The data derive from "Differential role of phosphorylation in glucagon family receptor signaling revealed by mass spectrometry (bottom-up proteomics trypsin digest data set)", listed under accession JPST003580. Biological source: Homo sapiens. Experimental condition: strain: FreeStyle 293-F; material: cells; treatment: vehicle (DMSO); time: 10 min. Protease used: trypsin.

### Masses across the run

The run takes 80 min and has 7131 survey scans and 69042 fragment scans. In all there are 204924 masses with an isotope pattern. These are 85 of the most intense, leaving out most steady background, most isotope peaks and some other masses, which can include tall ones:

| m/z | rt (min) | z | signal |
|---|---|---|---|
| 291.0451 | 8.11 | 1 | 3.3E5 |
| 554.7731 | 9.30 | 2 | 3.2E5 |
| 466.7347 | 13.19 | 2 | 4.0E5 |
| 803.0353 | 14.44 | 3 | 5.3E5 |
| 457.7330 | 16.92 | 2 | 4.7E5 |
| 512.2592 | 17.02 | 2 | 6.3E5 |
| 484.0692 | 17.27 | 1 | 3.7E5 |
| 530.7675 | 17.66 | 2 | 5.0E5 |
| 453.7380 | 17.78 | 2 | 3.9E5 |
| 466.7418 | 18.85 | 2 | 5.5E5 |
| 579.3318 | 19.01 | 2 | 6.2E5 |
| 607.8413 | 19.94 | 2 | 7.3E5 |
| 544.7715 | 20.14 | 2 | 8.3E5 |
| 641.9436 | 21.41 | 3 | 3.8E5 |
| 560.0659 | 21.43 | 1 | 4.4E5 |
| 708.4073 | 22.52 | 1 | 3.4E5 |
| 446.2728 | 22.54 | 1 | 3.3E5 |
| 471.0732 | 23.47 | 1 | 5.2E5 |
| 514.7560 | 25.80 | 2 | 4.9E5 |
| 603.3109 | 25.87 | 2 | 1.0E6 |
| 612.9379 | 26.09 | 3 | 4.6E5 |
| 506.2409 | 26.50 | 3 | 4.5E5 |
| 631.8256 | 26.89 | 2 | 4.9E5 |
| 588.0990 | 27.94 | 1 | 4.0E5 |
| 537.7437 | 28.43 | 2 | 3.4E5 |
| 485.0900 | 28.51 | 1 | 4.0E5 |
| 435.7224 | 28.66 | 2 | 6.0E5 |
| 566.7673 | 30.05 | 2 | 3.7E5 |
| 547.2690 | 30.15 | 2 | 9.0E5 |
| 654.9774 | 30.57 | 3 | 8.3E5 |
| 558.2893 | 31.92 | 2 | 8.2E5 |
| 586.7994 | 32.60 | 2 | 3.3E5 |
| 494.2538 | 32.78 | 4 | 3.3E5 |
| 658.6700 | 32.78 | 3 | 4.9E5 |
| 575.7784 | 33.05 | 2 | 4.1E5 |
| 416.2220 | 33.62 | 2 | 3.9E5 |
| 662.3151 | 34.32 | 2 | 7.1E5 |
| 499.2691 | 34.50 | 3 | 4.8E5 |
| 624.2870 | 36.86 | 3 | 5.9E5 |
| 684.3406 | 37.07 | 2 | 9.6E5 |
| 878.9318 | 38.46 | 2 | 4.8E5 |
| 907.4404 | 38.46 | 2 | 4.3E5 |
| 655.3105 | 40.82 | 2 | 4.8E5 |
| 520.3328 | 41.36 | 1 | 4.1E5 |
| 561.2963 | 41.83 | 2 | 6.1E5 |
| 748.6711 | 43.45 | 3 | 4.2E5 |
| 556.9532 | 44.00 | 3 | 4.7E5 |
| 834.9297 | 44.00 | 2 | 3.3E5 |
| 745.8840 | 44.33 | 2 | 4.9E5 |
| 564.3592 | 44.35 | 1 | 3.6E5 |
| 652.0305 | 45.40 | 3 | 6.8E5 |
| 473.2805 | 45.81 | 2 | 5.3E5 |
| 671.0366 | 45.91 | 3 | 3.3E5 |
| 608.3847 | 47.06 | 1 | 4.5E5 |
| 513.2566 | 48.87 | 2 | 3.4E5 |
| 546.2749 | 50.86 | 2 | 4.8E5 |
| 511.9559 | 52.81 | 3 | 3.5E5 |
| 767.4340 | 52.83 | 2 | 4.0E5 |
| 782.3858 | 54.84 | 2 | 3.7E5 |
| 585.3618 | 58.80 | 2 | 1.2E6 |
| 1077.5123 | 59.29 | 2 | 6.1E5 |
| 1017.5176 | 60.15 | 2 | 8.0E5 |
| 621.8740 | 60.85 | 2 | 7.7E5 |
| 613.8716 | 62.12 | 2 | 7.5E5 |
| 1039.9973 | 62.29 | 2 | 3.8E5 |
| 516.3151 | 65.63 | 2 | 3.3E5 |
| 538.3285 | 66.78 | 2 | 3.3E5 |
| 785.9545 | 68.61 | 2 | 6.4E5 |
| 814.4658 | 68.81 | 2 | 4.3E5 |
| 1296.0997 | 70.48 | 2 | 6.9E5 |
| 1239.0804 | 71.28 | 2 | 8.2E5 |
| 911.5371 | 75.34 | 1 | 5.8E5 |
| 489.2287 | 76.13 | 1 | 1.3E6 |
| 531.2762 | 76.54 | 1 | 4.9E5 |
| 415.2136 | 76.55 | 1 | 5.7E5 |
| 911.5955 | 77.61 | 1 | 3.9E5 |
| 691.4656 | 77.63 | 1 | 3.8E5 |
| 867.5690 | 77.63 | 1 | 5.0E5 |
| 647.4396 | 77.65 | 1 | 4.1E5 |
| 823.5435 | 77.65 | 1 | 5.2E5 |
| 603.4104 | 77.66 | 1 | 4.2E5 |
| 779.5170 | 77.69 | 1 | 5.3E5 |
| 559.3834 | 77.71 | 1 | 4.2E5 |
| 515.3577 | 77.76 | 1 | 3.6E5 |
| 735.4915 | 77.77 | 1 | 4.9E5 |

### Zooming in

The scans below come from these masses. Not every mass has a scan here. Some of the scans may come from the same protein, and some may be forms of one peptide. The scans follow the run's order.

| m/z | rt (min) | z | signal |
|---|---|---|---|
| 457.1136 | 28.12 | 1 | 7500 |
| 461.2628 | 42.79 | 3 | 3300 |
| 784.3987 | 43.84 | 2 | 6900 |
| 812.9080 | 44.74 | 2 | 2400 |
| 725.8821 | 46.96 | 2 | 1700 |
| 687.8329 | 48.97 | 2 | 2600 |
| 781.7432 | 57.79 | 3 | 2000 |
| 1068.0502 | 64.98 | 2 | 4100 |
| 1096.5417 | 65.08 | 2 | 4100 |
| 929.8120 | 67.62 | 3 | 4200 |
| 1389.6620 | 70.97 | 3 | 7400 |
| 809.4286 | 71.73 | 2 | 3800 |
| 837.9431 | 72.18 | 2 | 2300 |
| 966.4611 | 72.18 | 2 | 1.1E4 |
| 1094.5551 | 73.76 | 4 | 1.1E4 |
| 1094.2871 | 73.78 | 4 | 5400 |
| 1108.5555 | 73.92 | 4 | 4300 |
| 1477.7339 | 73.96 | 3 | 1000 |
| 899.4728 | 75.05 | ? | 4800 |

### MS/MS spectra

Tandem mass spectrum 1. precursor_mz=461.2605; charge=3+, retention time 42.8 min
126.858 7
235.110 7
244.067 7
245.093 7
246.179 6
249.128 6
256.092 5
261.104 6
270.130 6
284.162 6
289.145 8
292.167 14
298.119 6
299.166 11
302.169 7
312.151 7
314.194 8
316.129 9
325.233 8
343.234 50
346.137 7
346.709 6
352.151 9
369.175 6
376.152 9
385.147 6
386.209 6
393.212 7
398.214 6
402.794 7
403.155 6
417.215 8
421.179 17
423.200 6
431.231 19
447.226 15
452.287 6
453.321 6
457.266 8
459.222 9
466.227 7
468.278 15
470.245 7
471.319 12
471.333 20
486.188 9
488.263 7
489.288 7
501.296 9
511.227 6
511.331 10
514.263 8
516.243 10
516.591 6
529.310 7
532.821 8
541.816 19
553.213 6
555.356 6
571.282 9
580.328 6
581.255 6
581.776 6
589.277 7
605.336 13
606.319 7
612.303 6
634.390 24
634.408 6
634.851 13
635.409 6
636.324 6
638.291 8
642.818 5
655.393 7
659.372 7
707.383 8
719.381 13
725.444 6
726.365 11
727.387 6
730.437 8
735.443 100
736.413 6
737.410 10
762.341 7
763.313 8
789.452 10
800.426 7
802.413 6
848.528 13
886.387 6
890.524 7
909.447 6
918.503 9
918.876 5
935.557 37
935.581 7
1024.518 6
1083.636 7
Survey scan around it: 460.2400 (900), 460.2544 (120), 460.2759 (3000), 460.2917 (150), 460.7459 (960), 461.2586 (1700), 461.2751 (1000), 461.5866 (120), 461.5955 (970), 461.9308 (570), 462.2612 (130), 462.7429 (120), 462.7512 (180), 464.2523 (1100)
Proposed peptide: LGEFSITYKPVK [high, 99%]
Matched peaks:
246.179  y2
284.162  int SIT-H2O
302.169  int SIT
343.234  y3
393.212  int TYK
447.226  b4
453.321  y4-H2O
468.278  y8²⁺
471.333  y4
516.243  b5-H2O
532.821  y9-H2O²⁺
541.816  y9²⁺
634.390  y5
634.851  y11²⁺
735.443  y6
848.528  y7
935.557  y8

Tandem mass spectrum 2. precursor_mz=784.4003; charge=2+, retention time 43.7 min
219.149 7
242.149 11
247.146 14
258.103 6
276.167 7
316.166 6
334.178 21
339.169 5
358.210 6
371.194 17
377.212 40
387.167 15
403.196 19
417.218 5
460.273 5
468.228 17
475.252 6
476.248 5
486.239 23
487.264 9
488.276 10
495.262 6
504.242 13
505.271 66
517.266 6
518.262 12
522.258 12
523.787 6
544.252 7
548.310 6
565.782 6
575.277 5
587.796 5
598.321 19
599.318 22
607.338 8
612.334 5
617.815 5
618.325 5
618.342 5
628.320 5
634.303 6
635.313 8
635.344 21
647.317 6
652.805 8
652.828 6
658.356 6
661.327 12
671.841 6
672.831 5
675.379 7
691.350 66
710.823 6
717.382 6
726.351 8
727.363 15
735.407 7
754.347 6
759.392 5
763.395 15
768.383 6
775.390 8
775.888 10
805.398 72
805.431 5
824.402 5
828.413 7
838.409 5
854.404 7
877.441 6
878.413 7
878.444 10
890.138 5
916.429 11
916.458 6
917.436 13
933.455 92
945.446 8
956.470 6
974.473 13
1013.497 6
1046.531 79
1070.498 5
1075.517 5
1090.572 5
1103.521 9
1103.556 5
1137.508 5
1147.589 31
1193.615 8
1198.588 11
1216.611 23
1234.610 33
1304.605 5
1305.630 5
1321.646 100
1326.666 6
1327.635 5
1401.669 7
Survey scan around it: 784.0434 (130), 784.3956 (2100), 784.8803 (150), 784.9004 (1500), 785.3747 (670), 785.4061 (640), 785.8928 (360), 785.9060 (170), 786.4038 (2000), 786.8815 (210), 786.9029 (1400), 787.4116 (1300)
Proposed peptide: VFSSTLQNWQTTR [high, 99%]
Matched peaks:
219.149  a2
242.149  int LQ
247.146  b2
276.167  y2
316.166  b3-H2O
334.178  b3
377.212  y3
403.196  y6²⁺
487.264  y4-H2O
504.242  b5-H2O
505.271  y4
522.258  b5
565.782  y9-NH3²⁺
617.815  y10²⁺
635.344  b6
652.805  y11-NH3²⁺
661.327  y11²⁺
691.350  y5
726.351  y12-NH3²⁺
735.407  a7
763.395  b7
775.390  precursor-H2O²⁺
775.888  precursor-NH3²⁺
805.398  y6
877.441  b8
916.429  y7-NH3
933.455  y7
1046.531  y8
1147.589  y9
1216.611  y10-H2O
1234.610  y10
1304.605  y11-NH3
1321.646  y11

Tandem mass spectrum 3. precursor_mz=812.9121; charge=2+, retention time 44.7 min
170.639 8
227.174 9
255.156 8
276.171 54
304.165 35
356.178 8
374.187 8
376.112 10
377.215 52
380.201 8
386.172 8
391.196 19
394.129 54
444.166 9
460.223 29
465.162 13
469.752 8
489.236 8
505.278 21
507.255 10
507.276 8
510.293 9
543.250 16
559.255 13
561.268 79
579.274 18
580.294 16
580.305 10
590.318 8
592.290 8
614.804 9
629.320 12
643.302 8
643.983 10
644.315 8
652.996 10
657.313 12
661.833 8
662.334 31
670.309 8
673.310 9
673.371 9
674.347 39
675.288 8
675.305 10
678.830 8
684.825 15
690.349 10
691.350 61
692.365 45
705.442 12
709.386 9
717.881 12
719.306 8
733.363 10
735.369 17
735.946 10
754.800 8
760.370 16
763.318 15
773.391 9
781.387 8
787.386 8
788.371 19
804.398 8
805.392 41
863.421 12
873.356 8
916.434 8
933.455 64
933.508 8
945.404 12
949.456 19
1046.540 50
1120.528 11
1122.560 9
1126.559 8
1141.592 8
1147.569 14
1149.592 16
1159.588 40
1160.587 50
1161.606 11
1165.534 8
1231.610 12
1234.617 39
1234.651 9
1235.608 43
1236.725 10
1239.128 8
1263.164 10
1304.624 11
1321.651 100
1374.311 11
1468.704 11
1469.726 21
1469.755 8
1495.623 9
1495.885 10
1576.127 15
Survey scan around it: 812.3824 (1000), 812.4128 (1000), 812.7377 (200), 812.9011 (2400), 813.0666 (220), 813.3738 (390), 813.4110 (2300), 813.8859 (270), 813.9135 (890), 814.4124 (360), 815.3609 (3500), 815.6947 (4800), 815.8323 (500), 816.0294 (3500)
Compared with scan 2, the neutral mass is about 57.02 Da heavier. Shared peaks include that scan's y4, y5, y6, y7, y8, y9, y10 and y11. Moved by the same mass: that scan's b2 to 304.165, b3 to 391.196, b5 to 579.274, b6 to 692.365.
Proposed peptide: [Carbamidomethyl]-VFSSTLQNWQTTR [fairly high, 90%]
Matched peaks:
276.171  y2
304.165  b2
377.215  y3
391.196  b3
460.223  b4-H2O
505.278  y4
561.268  b5-H2O
579.274  b5
674.347  b6-H2O
691.350  y5
692.365  b6
787.386  y6-H2O
788.371  y6-NH3
804.398  precursor-NH3²⁺
805.392  y6
916.434  y7-NH3
933.455  y7
1046.540  y8
1120.528  b9
1147.569  y9
1234.617  y10
1304.624  y11-NH3
1321.651  y11
1468.704  y12

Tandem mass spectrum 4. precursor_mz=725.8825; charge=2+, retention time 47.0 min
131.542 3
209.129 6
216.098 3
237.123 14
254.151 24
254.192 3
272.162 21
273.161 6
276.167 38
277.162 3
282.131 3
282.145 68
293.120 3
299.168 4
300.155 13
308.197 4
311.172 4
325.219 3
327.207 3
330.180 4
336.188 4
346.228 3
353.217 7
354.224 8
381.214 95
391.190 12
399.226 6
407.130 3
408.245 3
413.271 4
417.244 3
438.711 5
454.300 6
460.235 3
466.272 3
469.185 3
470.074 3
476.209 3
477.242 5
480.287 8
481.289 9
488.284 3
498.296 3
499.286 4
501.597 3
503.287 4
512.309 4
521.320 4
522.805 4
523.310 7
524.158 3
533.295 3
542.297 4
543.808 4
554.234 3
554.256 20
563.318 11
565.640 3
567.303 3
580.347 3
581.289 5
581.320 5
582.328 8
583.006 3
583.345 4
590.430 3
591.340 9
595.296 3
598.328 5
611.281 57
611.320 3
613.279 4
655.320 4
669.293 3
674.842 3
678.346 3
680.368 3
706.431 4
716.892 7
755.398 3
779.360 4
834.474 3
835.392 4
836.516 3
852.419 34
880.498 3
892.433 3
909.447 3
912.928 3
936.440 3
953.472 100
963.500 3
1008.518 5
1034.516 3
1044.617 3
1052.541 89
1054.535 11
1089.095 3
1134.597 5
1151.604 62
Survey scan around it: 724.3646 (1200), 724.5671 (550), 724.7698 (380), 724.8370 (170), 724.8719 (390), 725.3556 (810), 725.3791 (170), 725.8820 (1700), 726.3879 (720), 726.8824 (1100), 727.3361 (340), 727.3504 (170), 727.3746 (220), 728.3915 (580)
Proposed peptide: E[Carbamidomethyl]LVVTQLGYDTR [very low, 20%] or [Carbamidomethyl]-ELVVTQLGYDTR [very low, 10%]
The site of the modification is ambiguous.
Matched peaks for the leading candidate:
272.162  a2
276.167  y2
282.145  b2-H2O
300.155  b2
381.214  b3-H2O
391.190  y3
399.226  b3
477.242  y8²⁺
480.287  b4-H2O
498.296  b4
554.256  y4
567.303  y10-H2O²⁺
581.320  b5-H2O
611.281  y5
835.392  y7-NH3
852.419  y7
936.440  y8-NH3
953.472  y8
1034.516  y9-H2O
1052.541  y9
1134.597  y10-NH3
1151.604  y10

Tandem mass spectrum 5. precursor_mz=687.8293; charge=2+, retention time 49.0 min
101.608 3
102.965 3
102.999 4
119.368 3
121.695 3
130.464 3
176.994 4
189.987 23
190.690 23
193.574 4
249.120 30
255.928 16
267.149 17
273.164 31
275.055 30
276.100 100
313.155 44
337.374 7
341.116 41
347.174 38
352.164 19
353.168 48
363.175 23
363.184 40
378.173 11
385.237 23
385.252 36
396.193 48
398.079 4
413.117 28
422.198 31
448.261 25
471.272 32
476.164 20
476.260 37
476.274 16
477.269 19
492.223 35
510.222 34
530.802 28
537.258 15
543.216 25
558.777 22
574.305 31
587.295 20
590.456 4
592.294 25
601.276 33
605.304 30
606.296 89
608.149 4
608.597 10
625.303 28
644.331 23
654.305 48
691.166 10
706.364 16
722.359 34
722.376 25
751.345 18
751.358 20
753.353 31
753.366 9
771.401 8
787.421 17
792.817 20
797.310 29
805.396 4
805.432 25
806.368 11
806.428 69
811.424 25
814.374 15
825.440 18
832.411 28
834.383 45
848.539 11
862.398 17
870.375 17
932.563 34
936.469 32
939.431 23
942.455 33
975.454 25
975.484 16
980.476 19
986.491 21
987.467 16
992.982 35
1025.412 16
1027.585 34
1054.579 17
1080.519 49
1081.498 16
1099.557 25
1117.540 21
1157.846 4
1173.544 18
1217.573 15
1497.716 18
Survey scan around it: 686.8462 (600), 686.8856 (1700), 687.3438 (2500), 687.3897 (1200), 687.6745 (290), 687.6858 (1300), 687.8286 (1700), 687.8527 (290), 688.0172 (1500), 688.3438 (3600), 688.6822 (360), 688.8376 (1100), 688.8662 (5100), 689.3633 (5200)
Proposed peptide: FFTVEPQHIPC[Carbamidomethyl] [high, 98%]
Matched peaks:
267.149  a2
276.100  y2
396.193  b3
606.296  b5-H2O
654.305  y5
751.358  y6
862.398  y7-H2O
1080.519  y9
1099.557  b9

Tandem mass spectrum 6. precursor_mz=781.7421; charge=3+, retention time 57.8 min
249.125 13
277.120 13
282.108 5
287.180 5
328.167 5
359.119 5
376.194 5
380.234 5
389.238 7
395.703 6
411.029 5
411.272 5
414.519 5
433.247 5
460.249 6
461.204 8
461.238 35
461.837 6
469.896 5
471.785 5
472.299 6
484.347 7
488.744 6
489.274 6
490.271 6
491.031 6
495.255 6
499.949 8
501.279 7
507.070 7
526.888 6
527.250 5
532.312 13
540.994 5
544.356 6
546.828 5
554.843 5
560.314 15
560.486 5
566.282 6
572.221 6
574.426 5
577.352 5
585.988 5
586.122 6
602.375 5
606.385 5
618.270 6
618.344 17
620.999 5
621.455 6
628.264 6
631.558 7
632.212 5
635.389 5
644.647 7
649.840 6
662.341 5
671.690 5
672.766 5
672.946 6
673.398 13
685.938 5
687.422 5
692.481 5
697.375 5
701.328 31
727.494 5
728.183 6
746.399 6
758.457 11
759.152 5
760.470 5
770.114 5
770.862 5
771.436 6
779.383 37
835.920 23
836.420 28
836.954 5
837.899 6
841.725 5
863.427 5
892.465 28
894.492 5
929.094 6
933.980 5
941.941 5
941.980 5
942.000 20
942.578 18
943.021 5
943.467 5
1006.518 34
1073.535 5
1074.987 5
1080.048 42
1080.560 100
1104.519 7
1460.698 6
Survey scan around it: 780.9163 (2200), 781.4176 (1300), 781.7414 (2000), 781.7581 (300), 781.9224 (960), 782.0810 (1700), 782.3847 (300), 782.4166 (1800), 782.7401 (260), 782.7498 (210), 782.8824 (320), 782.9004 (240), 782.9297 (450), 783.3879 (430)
Proposed peptide: AIFEVLLRPAEENDQSAALEK [high, 99%]
Matched peaks:
359.119  int END
389.238  y3
433.247  a4
461.238  b4
471.785  b8²⁺
489.274  int IFEV
532.312  a5
546.828  b10-H2O²⁺
560.314  b5
618.344  y6
673.398  b6
701.328  y13²⁺
746.399  y7
770.862  y14-NH3²⁺
779.383  y14²⁺
835.920  y15²⁺
836.420  y15²⁺ iso1
863.427  b15²⁺
892.465  y16²⁺
933.980  b17-NH3²⁺
942.000  y17²⁺
942.578  b8
1006.518  y18²⁺
1080.048  y19²⁺
1104.519  y10

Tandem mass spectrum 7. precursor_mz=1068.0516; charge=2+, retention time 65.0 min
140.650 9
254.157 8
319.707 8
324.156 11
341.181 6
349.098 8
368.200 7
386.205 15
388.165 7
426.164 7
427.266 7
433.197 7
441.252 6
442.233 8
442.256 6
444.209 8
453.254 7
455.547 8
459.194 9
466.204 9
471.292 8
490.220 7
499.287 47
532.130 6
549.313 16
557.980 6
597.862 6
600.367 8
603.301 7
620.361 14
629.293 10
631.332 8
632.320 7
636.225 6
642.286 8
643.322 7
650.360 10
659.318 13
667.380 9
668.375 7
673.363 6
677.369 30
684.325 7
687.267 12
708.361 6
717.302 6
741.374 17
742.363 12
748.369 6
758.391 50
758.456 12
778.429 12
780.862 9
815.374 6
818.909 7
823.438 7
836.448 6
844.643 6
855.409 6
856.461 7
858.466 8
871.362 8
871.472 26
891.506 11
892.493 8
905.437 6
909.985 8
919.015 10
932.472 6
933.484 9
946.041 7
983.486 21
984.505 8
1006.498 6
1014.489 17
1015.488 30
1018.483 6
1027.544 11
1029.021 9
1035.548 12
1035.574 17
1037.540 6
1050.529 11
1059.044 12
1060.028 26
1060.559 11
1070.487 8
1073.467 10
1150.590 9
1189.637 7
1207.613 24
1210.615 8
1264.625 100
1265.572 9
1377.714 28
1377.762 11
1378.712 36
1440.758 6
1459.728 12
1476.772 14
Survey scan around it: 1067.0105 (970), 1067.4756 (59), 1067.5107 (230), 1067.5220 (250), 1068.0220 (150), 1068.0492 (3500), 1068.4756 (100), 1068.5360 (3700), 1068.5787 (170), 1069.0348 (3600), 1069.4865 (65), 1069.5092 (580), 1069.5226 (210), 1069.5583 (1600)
Proposed peptide: GITNLC[Carbamidomethyl]VIGGDGSLTGANLFR [low, 50%] or GITNLC[Carbamidomethyl]VIGGDGSLTGANIFR [low, 50%]
I/L variants: identical fragment masses.
Matched peaks for the leading candidate:
368.200  b4-H2O
386.205  b4
388.165  int NLC[Carbamidomethyl]
471.292  a5
499.287  b5
549.313  y4
620.361  y5
642.286  b6-NH3
659.318  b6
677.369  y6
758.391  b7
778.429  y7
818.909  y16²⁺
871.472  b8
891.506  y8
932.472  y18²⁺
1035.548  y10
1059.044  precursor-H2O²⁺
1150.590  y11
1207.613  y12
1264.625  y13
1377.714  y14
1378.712  y14 iso1
1476.772  y15

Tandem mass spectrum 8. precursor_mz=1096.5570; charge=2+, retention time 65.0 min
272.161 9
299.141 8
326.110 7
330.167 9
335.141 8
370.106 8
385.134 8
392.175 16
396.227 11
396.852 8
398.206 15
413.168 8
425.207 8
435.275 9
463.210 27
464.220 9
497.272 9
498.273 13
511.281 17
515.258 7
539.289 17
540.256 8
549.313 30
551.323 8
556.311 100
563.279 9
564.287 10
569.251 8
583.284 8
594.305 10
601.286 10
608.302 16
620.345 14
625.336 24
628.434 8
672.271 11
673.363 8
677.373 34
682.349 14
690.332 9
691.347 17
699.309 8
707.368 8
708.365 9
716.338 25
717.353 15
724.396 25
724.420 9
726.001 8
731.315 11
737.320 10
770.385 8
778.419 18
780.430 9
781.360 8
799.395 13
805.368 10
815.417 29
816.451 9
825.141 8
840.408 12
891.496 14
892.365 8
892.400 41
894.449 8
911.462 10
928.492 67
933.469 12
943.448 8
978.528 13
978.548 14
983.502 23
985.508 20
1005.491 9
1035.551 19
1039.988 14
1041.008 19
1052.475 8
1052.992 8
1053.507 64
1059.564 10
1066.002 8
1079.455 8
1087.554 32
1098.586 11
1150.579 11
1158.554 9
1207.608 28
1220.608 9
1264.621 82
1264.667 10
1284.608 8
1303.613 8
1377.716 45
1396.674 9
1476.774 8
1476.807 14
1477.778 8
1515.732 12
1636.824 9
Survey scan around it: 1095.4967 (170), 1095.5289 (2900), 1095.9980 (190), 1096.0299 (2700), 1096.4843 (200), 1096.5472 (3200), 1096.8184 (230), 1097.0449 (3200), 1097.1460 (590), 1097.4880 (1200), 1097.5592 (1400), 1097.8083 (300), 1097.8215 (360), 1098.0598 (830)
Proposed peptide: [Carbamidomethyl]-GITNLC[Carbamidomethyl]VIGGDGSLTGANIFR [low, 40%] or [Carbamidomethyl]-GITNLC[Carbamidomethyl]VIGGDGSLTGANLFR [very low, 15%]
I/L variants: identical fragment masses.
Matched peaks for the leading candidate:
272.161  int LTG
425.207  b4-H2O
435.275  y3
539.289  b5-NH3
549.313  y4
556.311  b5
620.345  y5
677.373  y6
699.309  b6-NH3
716.338  b6
778.419  y7
815.417  b7
891.496  y8
911.462  b8-NH3
928.492  b8
978.528  y9
985.508  b9
1035.551  y10
1087.554  precursor-H2O²⁺
1150.579  y11
1207.608  y12
1264.621  y13
1284.608  b13-NH3
1377.716  y14
1396.674  b14-H2O
1476.774  y15
1477.778  y15 iso1
1515.732  b15
1636.824  y16

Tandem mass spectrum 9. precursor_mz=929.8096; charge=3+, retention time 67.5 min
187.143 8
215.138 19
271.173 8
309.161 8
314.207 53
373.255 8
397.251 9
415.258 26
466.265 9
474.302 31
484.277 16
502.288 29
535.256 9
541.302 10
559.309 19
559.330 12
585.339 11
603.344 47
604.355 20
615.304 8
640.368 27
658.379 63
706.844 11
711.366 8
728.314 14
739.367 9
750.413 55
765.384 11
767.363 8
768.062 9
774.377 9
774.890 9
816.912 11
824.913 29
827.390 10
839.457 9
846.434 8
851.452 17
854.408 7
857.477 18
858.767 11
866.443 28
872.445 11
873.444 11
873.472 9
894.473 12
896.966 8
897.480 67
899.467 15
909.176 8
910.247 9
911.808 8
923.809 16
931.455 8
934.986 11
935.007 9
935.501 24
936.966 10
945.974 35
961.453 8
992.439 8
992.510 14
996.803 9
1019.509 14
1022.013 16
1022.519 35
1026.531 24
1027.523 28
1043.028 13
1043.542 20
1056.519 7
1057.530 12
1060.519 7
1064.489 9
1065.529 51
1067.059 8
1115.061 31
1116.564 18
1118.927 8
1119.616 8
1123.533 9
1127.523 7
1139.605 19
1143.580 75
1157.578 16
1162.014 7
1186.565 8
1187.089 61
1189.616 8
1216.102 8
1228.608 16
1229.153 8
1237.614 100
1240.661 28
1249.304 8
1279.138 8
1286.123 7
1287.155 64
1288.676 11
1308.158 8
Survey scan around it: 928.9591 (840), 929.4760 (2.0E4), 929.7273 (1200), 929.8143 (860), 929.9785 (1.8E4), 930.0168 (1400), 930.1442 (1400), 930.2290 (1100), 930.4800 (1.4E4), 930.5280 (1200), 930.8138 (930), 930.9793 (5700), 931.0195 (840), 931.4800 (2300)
Proposed peptide: TLVTSGVSSYQHTSVTLEFFETVVR [high, 99%]
Matched peaks:
187.143  a2
215.138  b2
314.207  b3
373.255  y3
397.251  b4-H2O
415.258  b4
474.302  y4
484.277  b5-H2O
502.288  b5
541.302  b6-H2O
559.309  b6
585.339  y5-H2O
603.344  y5
640.368  b7-H2O
658.379  b7
750.413  y6
765.384  b15-H2O²⁺
774.377  b15²⁺
824.913  b16²⁺
872.445  b17-H2O²⁺
896.966  y15²⁺
897.480  y7
923.809  precursor-H2O³⁺
936.966  b18-H2O²⁺
945.974  b18²⁺
1019.509  b19²⁺
1022.013  y17²⁺
1022.519  y17²⁺ iso1
1026.531  y8
1056.519  y18-H2O²⁺
1065.529  y18²⁺
1115.061  y19²⁺
1139.605  y9
1143.580  y20²⁺
1157.578  b21²⁺
1187.089  y21²⁺
1228.608  y22-H2O²⁺
1237.614  y22²⁺
1240.661  y10
1287.155  y23²⁺

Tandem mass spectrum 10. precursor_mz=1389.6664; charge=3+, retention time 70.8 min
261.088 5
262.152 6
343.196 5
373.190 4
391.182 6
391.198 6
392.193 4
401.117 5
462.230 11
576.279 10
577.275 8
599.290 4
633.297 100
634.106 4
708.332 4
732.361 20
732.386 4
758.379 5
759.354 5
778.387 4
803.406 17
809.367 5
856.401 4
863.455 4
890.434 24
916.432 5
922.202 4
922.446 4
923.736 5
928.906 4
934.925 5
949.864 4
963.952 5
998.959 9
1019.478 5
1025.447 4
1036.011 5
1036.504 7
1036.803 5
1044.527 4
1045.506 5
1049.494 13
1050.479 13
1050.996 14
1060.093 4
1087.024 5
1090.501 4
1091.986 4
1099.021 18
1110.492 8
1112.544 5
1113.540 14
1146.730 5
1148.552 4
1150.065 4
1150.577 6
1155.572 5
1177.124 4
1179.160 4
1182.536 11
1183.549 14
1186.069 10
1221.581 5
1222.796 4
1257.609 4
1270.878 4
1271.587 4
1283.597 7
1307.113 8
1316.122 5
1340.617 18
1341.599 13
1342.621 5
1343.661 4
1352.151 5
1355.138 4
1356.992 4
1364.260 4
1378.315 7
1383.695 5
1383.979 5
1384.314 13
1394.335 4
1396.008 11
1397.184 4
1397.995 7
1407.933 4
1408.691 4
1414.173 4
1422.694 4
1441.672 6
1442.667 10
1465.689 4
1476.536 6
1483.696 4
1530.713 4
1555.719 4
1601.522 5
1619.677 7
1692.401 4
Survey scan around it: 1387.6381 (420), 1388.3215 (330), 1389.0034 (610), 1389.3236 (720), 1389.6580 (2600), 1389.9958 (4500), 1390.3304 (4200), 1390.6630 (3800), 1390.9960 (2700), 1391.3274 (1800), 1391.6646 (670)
Proposed peptide: M[Oxidation]VTFRFDLDGDSPEEIAAAMVYNEFILPSERDGFLR [very low, 10%] or ENDWYLAYKASPGNLSQFEDILFGNNDM[Oxidation]SASIGVVGVK picked at isotope +2 [very low, 10%] or ENDWYLAYKASPGN[Deamidated]LSQFEDILFGNNDM[Oxidation]SASIGVVGVK picked at isotope +1 [very low, 10%] or ENDWYLAYKASPGNLSQFEDILFGNN[Deamidated]DM[Oxidation]SASIGVVGVK picked at isotope +1 [very low, 10%]
Matched peaks for the leading candidate:
391.182  b6-NH3²⁺
934.925  b16²⁺
1150.065  y20²⁺
1383.979  precursor-NH3³⁺
1384.314  precursor-NH3³⁺ iso1

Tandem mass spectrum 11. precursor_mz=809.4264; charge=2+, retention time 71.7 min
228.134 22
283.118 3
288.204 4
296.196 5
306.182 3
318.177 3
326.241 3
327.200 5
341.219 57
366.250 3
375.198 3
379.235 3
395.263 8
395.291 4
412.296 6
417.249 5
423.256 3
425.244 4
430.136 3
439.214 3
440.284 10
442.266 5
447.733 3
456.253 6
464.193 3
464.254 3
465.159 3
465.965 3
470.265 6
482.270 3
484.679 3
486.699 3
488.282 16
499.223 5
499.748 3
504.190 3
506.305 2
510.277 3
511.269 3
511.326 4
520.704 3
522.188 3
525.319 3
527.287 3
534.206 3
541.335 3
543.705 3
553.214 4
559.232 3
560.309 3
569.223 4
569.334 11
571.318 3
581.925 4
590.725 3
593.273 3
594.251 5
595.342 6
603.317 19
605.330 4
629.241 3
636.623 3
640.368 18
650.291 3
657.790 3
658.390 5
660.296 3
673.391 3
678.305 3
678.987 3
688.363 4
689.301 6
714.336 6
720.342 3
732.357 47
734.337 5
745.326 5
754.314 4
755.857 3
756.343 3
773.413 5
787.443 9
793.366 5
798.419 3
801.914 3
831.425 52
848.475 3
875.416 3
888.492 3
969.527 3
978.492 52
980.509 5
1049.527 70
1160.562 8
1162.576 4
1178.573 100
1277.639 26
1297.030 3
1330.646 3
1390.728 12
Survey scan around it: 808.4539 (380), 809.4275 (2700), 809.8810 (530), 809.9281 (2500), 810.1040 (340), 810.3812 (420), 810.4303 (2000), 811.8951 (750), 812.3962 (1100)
Proposed peptide: LNLVEAFVEDAELR [high, 99%]
Matched peaks:
228.134  b2
288.204  y2
341.219  b3
412.296  a4
417.249  y3
423.256  b4-NH3
440.284  b4
470.265  y4-H2O
488.282  y4
541.335  a5
569.334  b5
603.317  y5
640.368  b6
714.336  y6-H2O
732.357  y6
787.443  b7
831.425  y7
978.492  y8
1049.527  y9
1160.562  y10-H2O
1178.573  y10
1277.639  y11
1330.646  b12
1390.728  y12

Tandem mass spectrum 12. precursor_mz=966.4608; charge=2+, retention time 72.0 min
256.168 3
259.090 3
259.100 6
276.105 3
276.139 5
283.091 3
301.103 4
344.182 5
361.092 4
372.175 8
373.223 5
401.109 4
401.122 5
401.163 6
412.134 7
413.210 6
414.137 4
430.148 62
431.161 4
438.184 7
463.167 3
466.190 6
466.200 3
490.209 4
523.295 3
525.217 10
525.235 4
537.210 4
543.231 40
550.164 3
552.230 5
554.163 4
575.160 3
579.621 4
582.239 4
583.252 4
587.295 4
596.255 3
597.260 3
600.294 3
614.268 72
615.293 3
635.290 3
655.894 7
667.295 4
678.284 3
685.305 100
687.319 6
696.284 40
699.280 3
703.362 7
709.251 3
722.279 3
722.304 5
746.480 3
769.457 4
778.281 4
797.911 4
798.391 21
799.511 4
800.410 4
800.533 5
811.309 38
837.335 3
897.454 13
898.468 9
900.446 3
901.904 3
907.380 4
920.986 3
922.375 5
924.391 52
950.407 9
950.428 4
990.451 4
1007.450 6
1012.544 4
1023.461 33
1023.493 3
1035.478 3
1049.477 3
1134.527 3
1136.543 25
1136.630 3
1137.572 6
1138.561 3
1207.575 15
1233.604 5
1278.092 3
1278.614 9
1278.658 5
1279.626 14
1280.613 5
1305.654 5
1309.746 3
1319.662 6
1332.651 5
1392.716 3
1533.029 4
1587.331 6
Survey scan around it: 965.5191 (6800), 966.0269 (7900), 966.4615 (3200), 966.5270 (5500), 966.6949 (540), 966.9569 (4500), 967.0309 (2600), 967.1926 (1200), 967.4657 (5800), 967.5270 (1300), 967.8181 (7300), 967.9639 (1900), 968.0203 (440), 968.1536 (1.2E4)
Proposed peptide: LGFSQQWM[Oxidation]ISAVSYAMP [very low, 35%]
Matched peaks:
1207.575  y11-CH4SO

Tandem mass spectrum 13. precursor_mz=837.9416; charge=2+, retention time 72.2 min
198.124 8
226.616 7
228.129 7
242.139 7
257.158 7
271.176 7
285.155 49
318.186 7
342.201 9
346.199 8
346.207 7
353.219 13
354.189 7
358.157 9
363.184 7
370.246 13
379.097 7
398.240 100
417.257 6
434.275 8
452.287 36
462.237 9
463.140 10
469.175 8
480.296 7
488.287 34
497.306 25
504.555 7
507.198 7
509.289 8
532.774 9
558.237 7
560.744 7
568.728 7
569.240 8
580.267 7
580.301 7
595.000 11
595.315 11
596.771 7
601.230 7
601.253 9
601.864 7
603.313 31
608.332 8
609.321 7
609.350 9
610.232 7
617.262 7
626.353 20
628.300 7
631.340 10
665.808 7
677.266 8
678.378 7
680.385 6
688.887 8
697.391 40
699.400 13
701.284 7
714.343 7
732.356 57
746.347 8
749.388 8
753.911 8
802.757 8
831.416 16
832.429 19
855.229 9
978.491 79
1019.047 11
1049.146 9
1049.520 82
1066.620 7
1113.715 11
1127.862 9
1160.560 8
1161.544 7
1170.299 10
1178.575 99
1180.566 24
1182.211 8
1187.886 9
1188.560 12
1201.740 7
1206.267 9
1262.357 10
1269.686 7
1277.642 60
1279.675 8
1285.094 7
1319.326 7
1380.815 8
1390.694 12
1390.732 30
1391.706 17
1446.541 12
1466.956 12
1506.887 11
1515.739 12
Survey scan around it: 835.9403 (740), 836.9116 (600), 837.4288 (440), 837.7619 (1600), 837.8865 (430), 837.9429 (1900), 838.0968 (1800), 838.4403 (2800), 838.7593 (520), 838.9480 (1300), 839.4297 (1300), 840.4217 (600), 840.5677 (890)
Compared with scan 11, this peptide measures about 57.03 Da heavier. The peaks in common include scan 11's y5, y6, y7, y8, y9, y10, y11 and y12. Moved by the same mass: that scan's b3 to 398.240, b4 to 497.306, b5 to 626.353, b6 to 697.391.
Proposed peptide: [Carbamidomethyl]-LNLVEAFVEDAELR [medium, 75%]
Matched peaks:
257.158  a2
271.176  y2-NH3
285.155  b2
342.201  int LVE
370.246  a3
398.240  b3
488.287  y4
497.306  b4
603.313  y5
608.332  b5-H2O
609.321  b5-NH3
626.353  b5
697.391  b6
714.343  y6-H2O
732.356  y6
831.416  y7
978.491  y8
1049.520  y9
1160.560  y10-H2O
1161.544  y10-NH3
1178.575  y10
1277.642  y11
1390.732  y12

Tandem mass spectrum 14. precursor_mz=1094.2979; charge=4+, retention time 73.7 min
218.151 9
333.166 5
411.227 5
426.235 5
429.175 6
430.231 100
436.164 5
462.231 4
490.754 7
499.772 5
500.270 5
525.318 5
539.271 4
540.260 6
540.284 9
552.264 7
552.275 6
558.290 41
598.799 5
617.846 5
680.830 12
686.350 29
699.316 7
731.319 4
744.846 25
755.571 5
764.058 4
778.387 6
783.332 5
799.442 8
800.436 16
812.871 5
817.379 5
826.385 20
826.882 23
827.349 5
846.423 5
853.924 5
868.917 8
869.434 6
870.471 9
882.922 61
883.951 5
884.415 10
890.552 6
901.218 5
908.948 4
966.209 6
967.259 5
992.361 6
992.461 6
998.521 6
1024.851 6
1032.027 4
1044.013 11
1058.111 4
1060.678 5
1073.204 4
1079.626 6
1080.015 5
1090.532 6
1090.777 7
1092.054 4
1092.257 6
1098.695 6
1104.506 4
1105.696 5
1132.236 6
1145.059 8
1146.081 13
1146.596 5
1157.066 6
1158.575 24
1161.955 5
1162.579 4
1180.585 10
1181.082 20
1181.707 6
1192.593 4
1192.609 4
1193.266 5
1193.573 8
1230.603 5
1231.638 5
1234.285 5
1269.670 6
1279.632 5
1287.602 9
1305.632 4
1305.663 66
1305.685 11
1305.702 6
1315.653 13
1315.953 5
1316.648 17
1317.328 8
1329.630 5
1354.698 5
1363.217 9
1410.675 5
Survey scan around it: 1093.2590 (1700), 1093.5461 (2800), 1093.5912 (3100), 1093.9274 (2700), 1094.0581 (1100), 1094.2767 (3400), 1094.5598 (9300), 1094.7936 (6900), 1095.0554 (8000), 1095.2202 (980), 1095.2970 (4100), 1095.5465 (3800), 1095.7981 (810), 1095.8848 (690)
Proposed peptide: RGPEC[Carbamidomethyl]VQYLQQEYLPSLQVAPEIIQEFC[Carbamidomethyl]QALQQPDAK [fairly high, 90%]
Matched peaks:
218.151  y2
411.227  int APEI
426.235  int PSLQ
430.231  y4
436.164  int FC[Carbamidomethyl]Q
490.754  y9-H2O²⁺
499.772  y9²⁺
500.270  y9²⁺ iso1
540.284  y5-H2O
552.264  b9²⁺
558.290  y5
686.350  y6
699.316  b6
744.846  b12²⁺
799.442  y7
817.379  b13-H2O²⁺
826.385  b13²⁺
826.882  b13²⁺ iso1
870.471  y8
882.922  b14²⁺
998.521  y9
1145.059  b19²⁺
1157.066  y20²⁺
1158.575  y10
1180.585  b20²⁺
1181.082  b20²⁺ iso1
1287.602  y11-H2O
1305.632  y11
1305.663  y23²⁺

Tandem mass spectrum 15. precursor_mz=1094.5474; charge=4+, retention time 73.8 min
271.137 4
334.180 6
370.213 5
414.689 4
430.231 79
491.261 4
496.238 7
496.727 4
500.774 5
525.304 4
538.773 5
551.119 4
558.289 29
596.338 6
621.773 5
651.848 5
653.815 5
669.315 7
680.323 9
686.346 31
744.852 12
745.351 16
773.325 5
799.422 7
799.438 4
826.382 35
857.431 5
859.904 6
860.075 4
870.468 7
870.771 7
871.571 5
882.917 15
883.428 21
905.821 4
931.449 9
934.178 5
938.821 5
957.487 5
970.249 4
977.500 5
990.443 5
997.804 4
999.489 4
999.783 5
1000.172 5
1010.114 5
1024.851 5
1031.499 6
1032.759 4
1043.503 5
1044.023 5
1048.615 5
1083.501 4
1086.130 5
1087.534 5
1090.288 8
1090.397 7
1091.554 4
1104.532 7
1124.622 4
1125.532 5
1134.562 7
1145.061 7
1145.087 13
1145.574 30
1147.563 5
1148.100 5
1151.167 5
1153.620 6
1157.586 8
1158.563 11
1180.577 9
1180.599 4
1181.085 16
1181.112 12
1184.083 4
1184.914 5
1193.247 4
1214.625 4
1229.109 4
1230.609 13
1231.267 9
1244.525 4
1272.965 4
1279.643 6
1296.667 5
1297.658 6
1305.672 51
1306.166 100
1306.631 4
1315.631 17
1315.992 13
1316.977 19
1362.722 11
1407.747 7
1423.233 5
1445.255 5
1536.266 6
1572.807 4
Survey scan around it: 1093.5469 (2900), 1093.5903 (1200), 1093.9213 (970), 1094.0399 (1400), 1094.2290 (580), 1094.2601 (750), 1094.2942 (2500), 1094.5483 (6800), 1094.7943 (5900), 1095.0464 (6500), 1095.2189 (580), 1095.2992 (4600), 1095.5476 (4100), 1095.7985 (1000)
Proposed peptide: RGPEC[Carbamidomethyl]VQYLQQEYLPSLQVAPEIIQEFC[Carbamidomethyl]QALQQPDAK picked at isotope +1 [medium, 75%] or RGPEC[Carbamidomethyl]VQYLQQEYLPSLQ[Deamidated]VAPEIIQEFC[Carbamidomethyl]QALQQPDAK [very low, 10%]
Matched peaks for the leading candidate:
271.137  y5-NH3²⁺
430.231  y4
491.261  y9-NH3²⁺
525.304  int PSLQV
558.289  y5
596.338  int PSLQVA
669.315  y6-NH3
680.323  b11²⁺
686.346  y6
744.852  b12²⁺
745.351  b12²⁺ iso1
799.438  y7
826.382  b13²⁺
870.468  y8
882.917  b14²⁺
931.449  b15²⁺
990.443  b8
999.489  y17-NH3²⁺
1031.499  b17²⁺
1043.503  y18²⁺
1145.061  b19²⁺
1158.563  y10
1180.599  b20²⁺
1229.109  b21²⁺
1296.667  y23-H2O²⁺
1305.672  y23²⁺
1306.166  y23²⁺ iso1

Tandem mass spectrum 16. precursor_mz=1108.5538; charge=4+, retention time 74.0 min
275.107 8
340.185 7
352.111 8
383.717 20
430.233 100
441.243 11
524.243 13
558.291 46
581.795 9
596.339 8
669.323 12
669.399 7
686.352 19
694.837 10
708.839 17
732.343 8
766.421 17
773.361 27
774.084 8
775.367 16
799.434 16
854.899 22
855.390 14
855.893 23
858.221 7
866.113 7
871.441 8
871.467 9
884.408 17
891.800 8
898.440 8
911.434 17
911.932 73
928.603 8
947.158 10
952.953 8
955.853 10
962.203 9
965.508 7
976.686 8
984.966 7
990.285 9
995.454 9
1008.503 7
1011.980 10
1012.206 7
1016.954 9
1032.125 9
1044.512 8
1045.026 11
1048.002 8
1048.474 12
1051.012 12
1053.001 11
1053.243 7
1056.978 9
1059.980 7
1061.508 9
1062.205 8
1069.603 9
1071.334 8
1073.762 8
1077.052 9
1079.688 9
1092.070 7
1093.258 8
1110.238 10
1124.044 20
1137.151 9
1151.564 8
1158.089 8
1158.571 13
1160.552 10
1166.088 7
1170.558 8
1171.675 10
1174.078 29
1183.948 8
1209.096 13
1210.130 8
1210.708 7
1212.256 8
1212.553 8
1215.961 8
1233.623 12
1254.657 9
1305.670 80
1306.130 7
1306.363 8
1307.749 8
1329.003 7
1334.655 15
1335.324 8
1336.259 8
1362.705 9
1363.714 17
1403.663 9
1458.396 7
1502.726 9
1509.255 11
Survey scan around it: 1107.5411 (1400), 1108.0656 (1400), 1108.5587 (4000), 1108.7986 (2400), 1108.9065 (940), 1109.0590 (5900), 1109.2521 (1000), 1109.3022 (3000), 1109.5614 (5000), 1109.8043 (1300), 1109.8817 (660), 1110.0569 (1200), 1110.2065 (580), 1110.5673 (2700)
Proposed peptide: unidentified

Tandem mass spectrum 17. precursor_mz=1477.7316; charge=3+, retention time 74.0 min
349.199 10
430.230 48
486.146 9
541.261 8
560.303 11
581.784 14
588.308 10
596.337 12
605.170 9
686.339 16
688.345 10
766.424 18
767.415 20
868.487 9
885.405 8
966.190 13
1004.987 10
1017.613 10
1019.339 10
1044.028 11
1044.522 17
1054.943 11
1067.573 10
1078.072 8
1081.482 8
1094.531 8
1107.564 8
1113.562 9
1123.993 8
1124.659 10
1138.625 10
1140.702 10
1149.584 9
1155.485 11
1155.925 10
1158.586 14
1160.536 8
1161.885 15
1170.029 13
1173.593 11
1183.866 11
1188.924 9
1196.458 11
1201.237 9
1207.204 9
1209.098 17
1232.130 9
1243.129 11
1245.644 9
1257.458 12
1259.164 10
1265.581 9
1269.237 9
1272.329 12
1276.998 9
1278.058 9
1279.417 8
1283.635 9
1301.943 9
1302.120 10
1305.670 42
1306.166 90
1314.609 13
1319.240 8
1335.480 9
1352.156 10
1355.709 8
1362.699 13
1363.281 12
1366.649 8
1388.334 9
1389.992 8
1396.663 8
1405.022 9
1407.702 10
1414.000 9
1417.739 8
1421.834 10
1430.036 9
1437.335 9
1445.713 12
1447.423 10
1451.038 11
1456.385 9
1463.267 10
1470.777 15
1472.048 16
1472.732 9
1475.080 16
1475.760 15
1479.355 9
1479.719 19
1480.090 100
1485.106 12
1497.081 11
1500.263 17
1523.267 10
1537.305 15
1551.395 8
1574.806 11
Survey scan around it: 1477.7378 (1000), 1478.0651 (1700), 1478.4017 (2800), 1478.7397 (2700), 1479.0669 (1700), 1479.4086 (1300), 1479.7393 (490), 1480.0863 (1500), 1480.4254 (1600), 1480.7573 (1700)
Proposed peptide: unknown

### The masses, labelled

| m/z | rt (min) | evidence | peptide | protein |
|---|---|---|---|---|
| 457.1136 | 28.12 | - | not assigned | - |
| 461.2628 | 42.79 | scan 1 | LGEFSITYKPVK | RPS15 |
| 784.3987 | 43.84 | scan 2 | VFSSTLQNWQTTR | XPOT |
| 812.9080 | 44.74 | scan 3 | [Carbamidomethyl]-VFSSTLQNWQTTR | XPOT |
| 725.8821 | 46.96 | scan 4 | E[Carbamidomethyl]LVVTQLGYDTR (only a guess) | PFKP, if the peptide is right |
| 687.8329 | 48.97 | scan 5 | FFTVEPQHIPC[Carbamidomethyl] | XPOT |
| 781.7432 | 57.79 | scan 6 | AIFEVLLRPAEENDQSAALEK | XPOT |
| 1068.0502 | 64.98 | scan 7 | GITNLC[Carbamidomethyl]VIGGDGSLTGANLFR (I or L uncertain) | PFKP (or a close relative) |
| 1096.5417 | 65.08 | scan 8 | [Carbamidomethyl]-GITNLC[Carbamidomethyl]VIGGDGSLTGANIFR (only a guess) | PFKP (or a close relative), if the peptide is right |
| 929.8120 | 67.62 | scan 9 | TLVTSGVSSYQHTSVTLEFFETVVR | XPOT |
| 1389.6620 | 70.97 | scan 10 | M[Oxidation]VTFRFDLDGDSPEEIAAAMVYNEFILPSERDGFLR (only a guess) | - |
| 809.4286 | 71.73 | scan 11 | LNLVEAFVEDAELR | MSH2 |
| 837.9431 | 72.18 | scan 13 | [Carbamidomethyl]-LNLVEAFVEDAELR (uncertain) | MSH2, if the peptide is right |
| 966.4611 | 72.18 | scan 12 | LGFSQQWM[Oxidation]ISAVSYAMP (only a guess) | - |
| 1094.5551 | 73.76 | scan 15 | RGPEC[Carbamidomethyl]VQYLQQEYLPSLQVAPEIIQEFC[Carbamidomethyl]QALQQPDAK picked at isotope +1 (modification uncertain) | XPOT |
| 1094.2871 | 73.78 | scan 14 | RGPEC[Carbamidomethyl]VQYLQQEYLPSLQVAPEIIQEFC[Carbamidomethyl]QALQQPDAK | XPOT |
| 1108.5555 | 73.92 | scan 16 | not assigned | - |
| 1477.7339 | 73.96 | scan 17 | not assigned | - |
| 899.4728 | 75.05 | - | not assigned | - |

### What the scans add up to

- Scans 2, 3, 5, 6, 9, 14 and 15: 5 peptides of Exportin-T (XPOT, O43592). These scans cover residues 430-442, 484-508, 512-522, 771-791 and 911-947 of its 962 residues.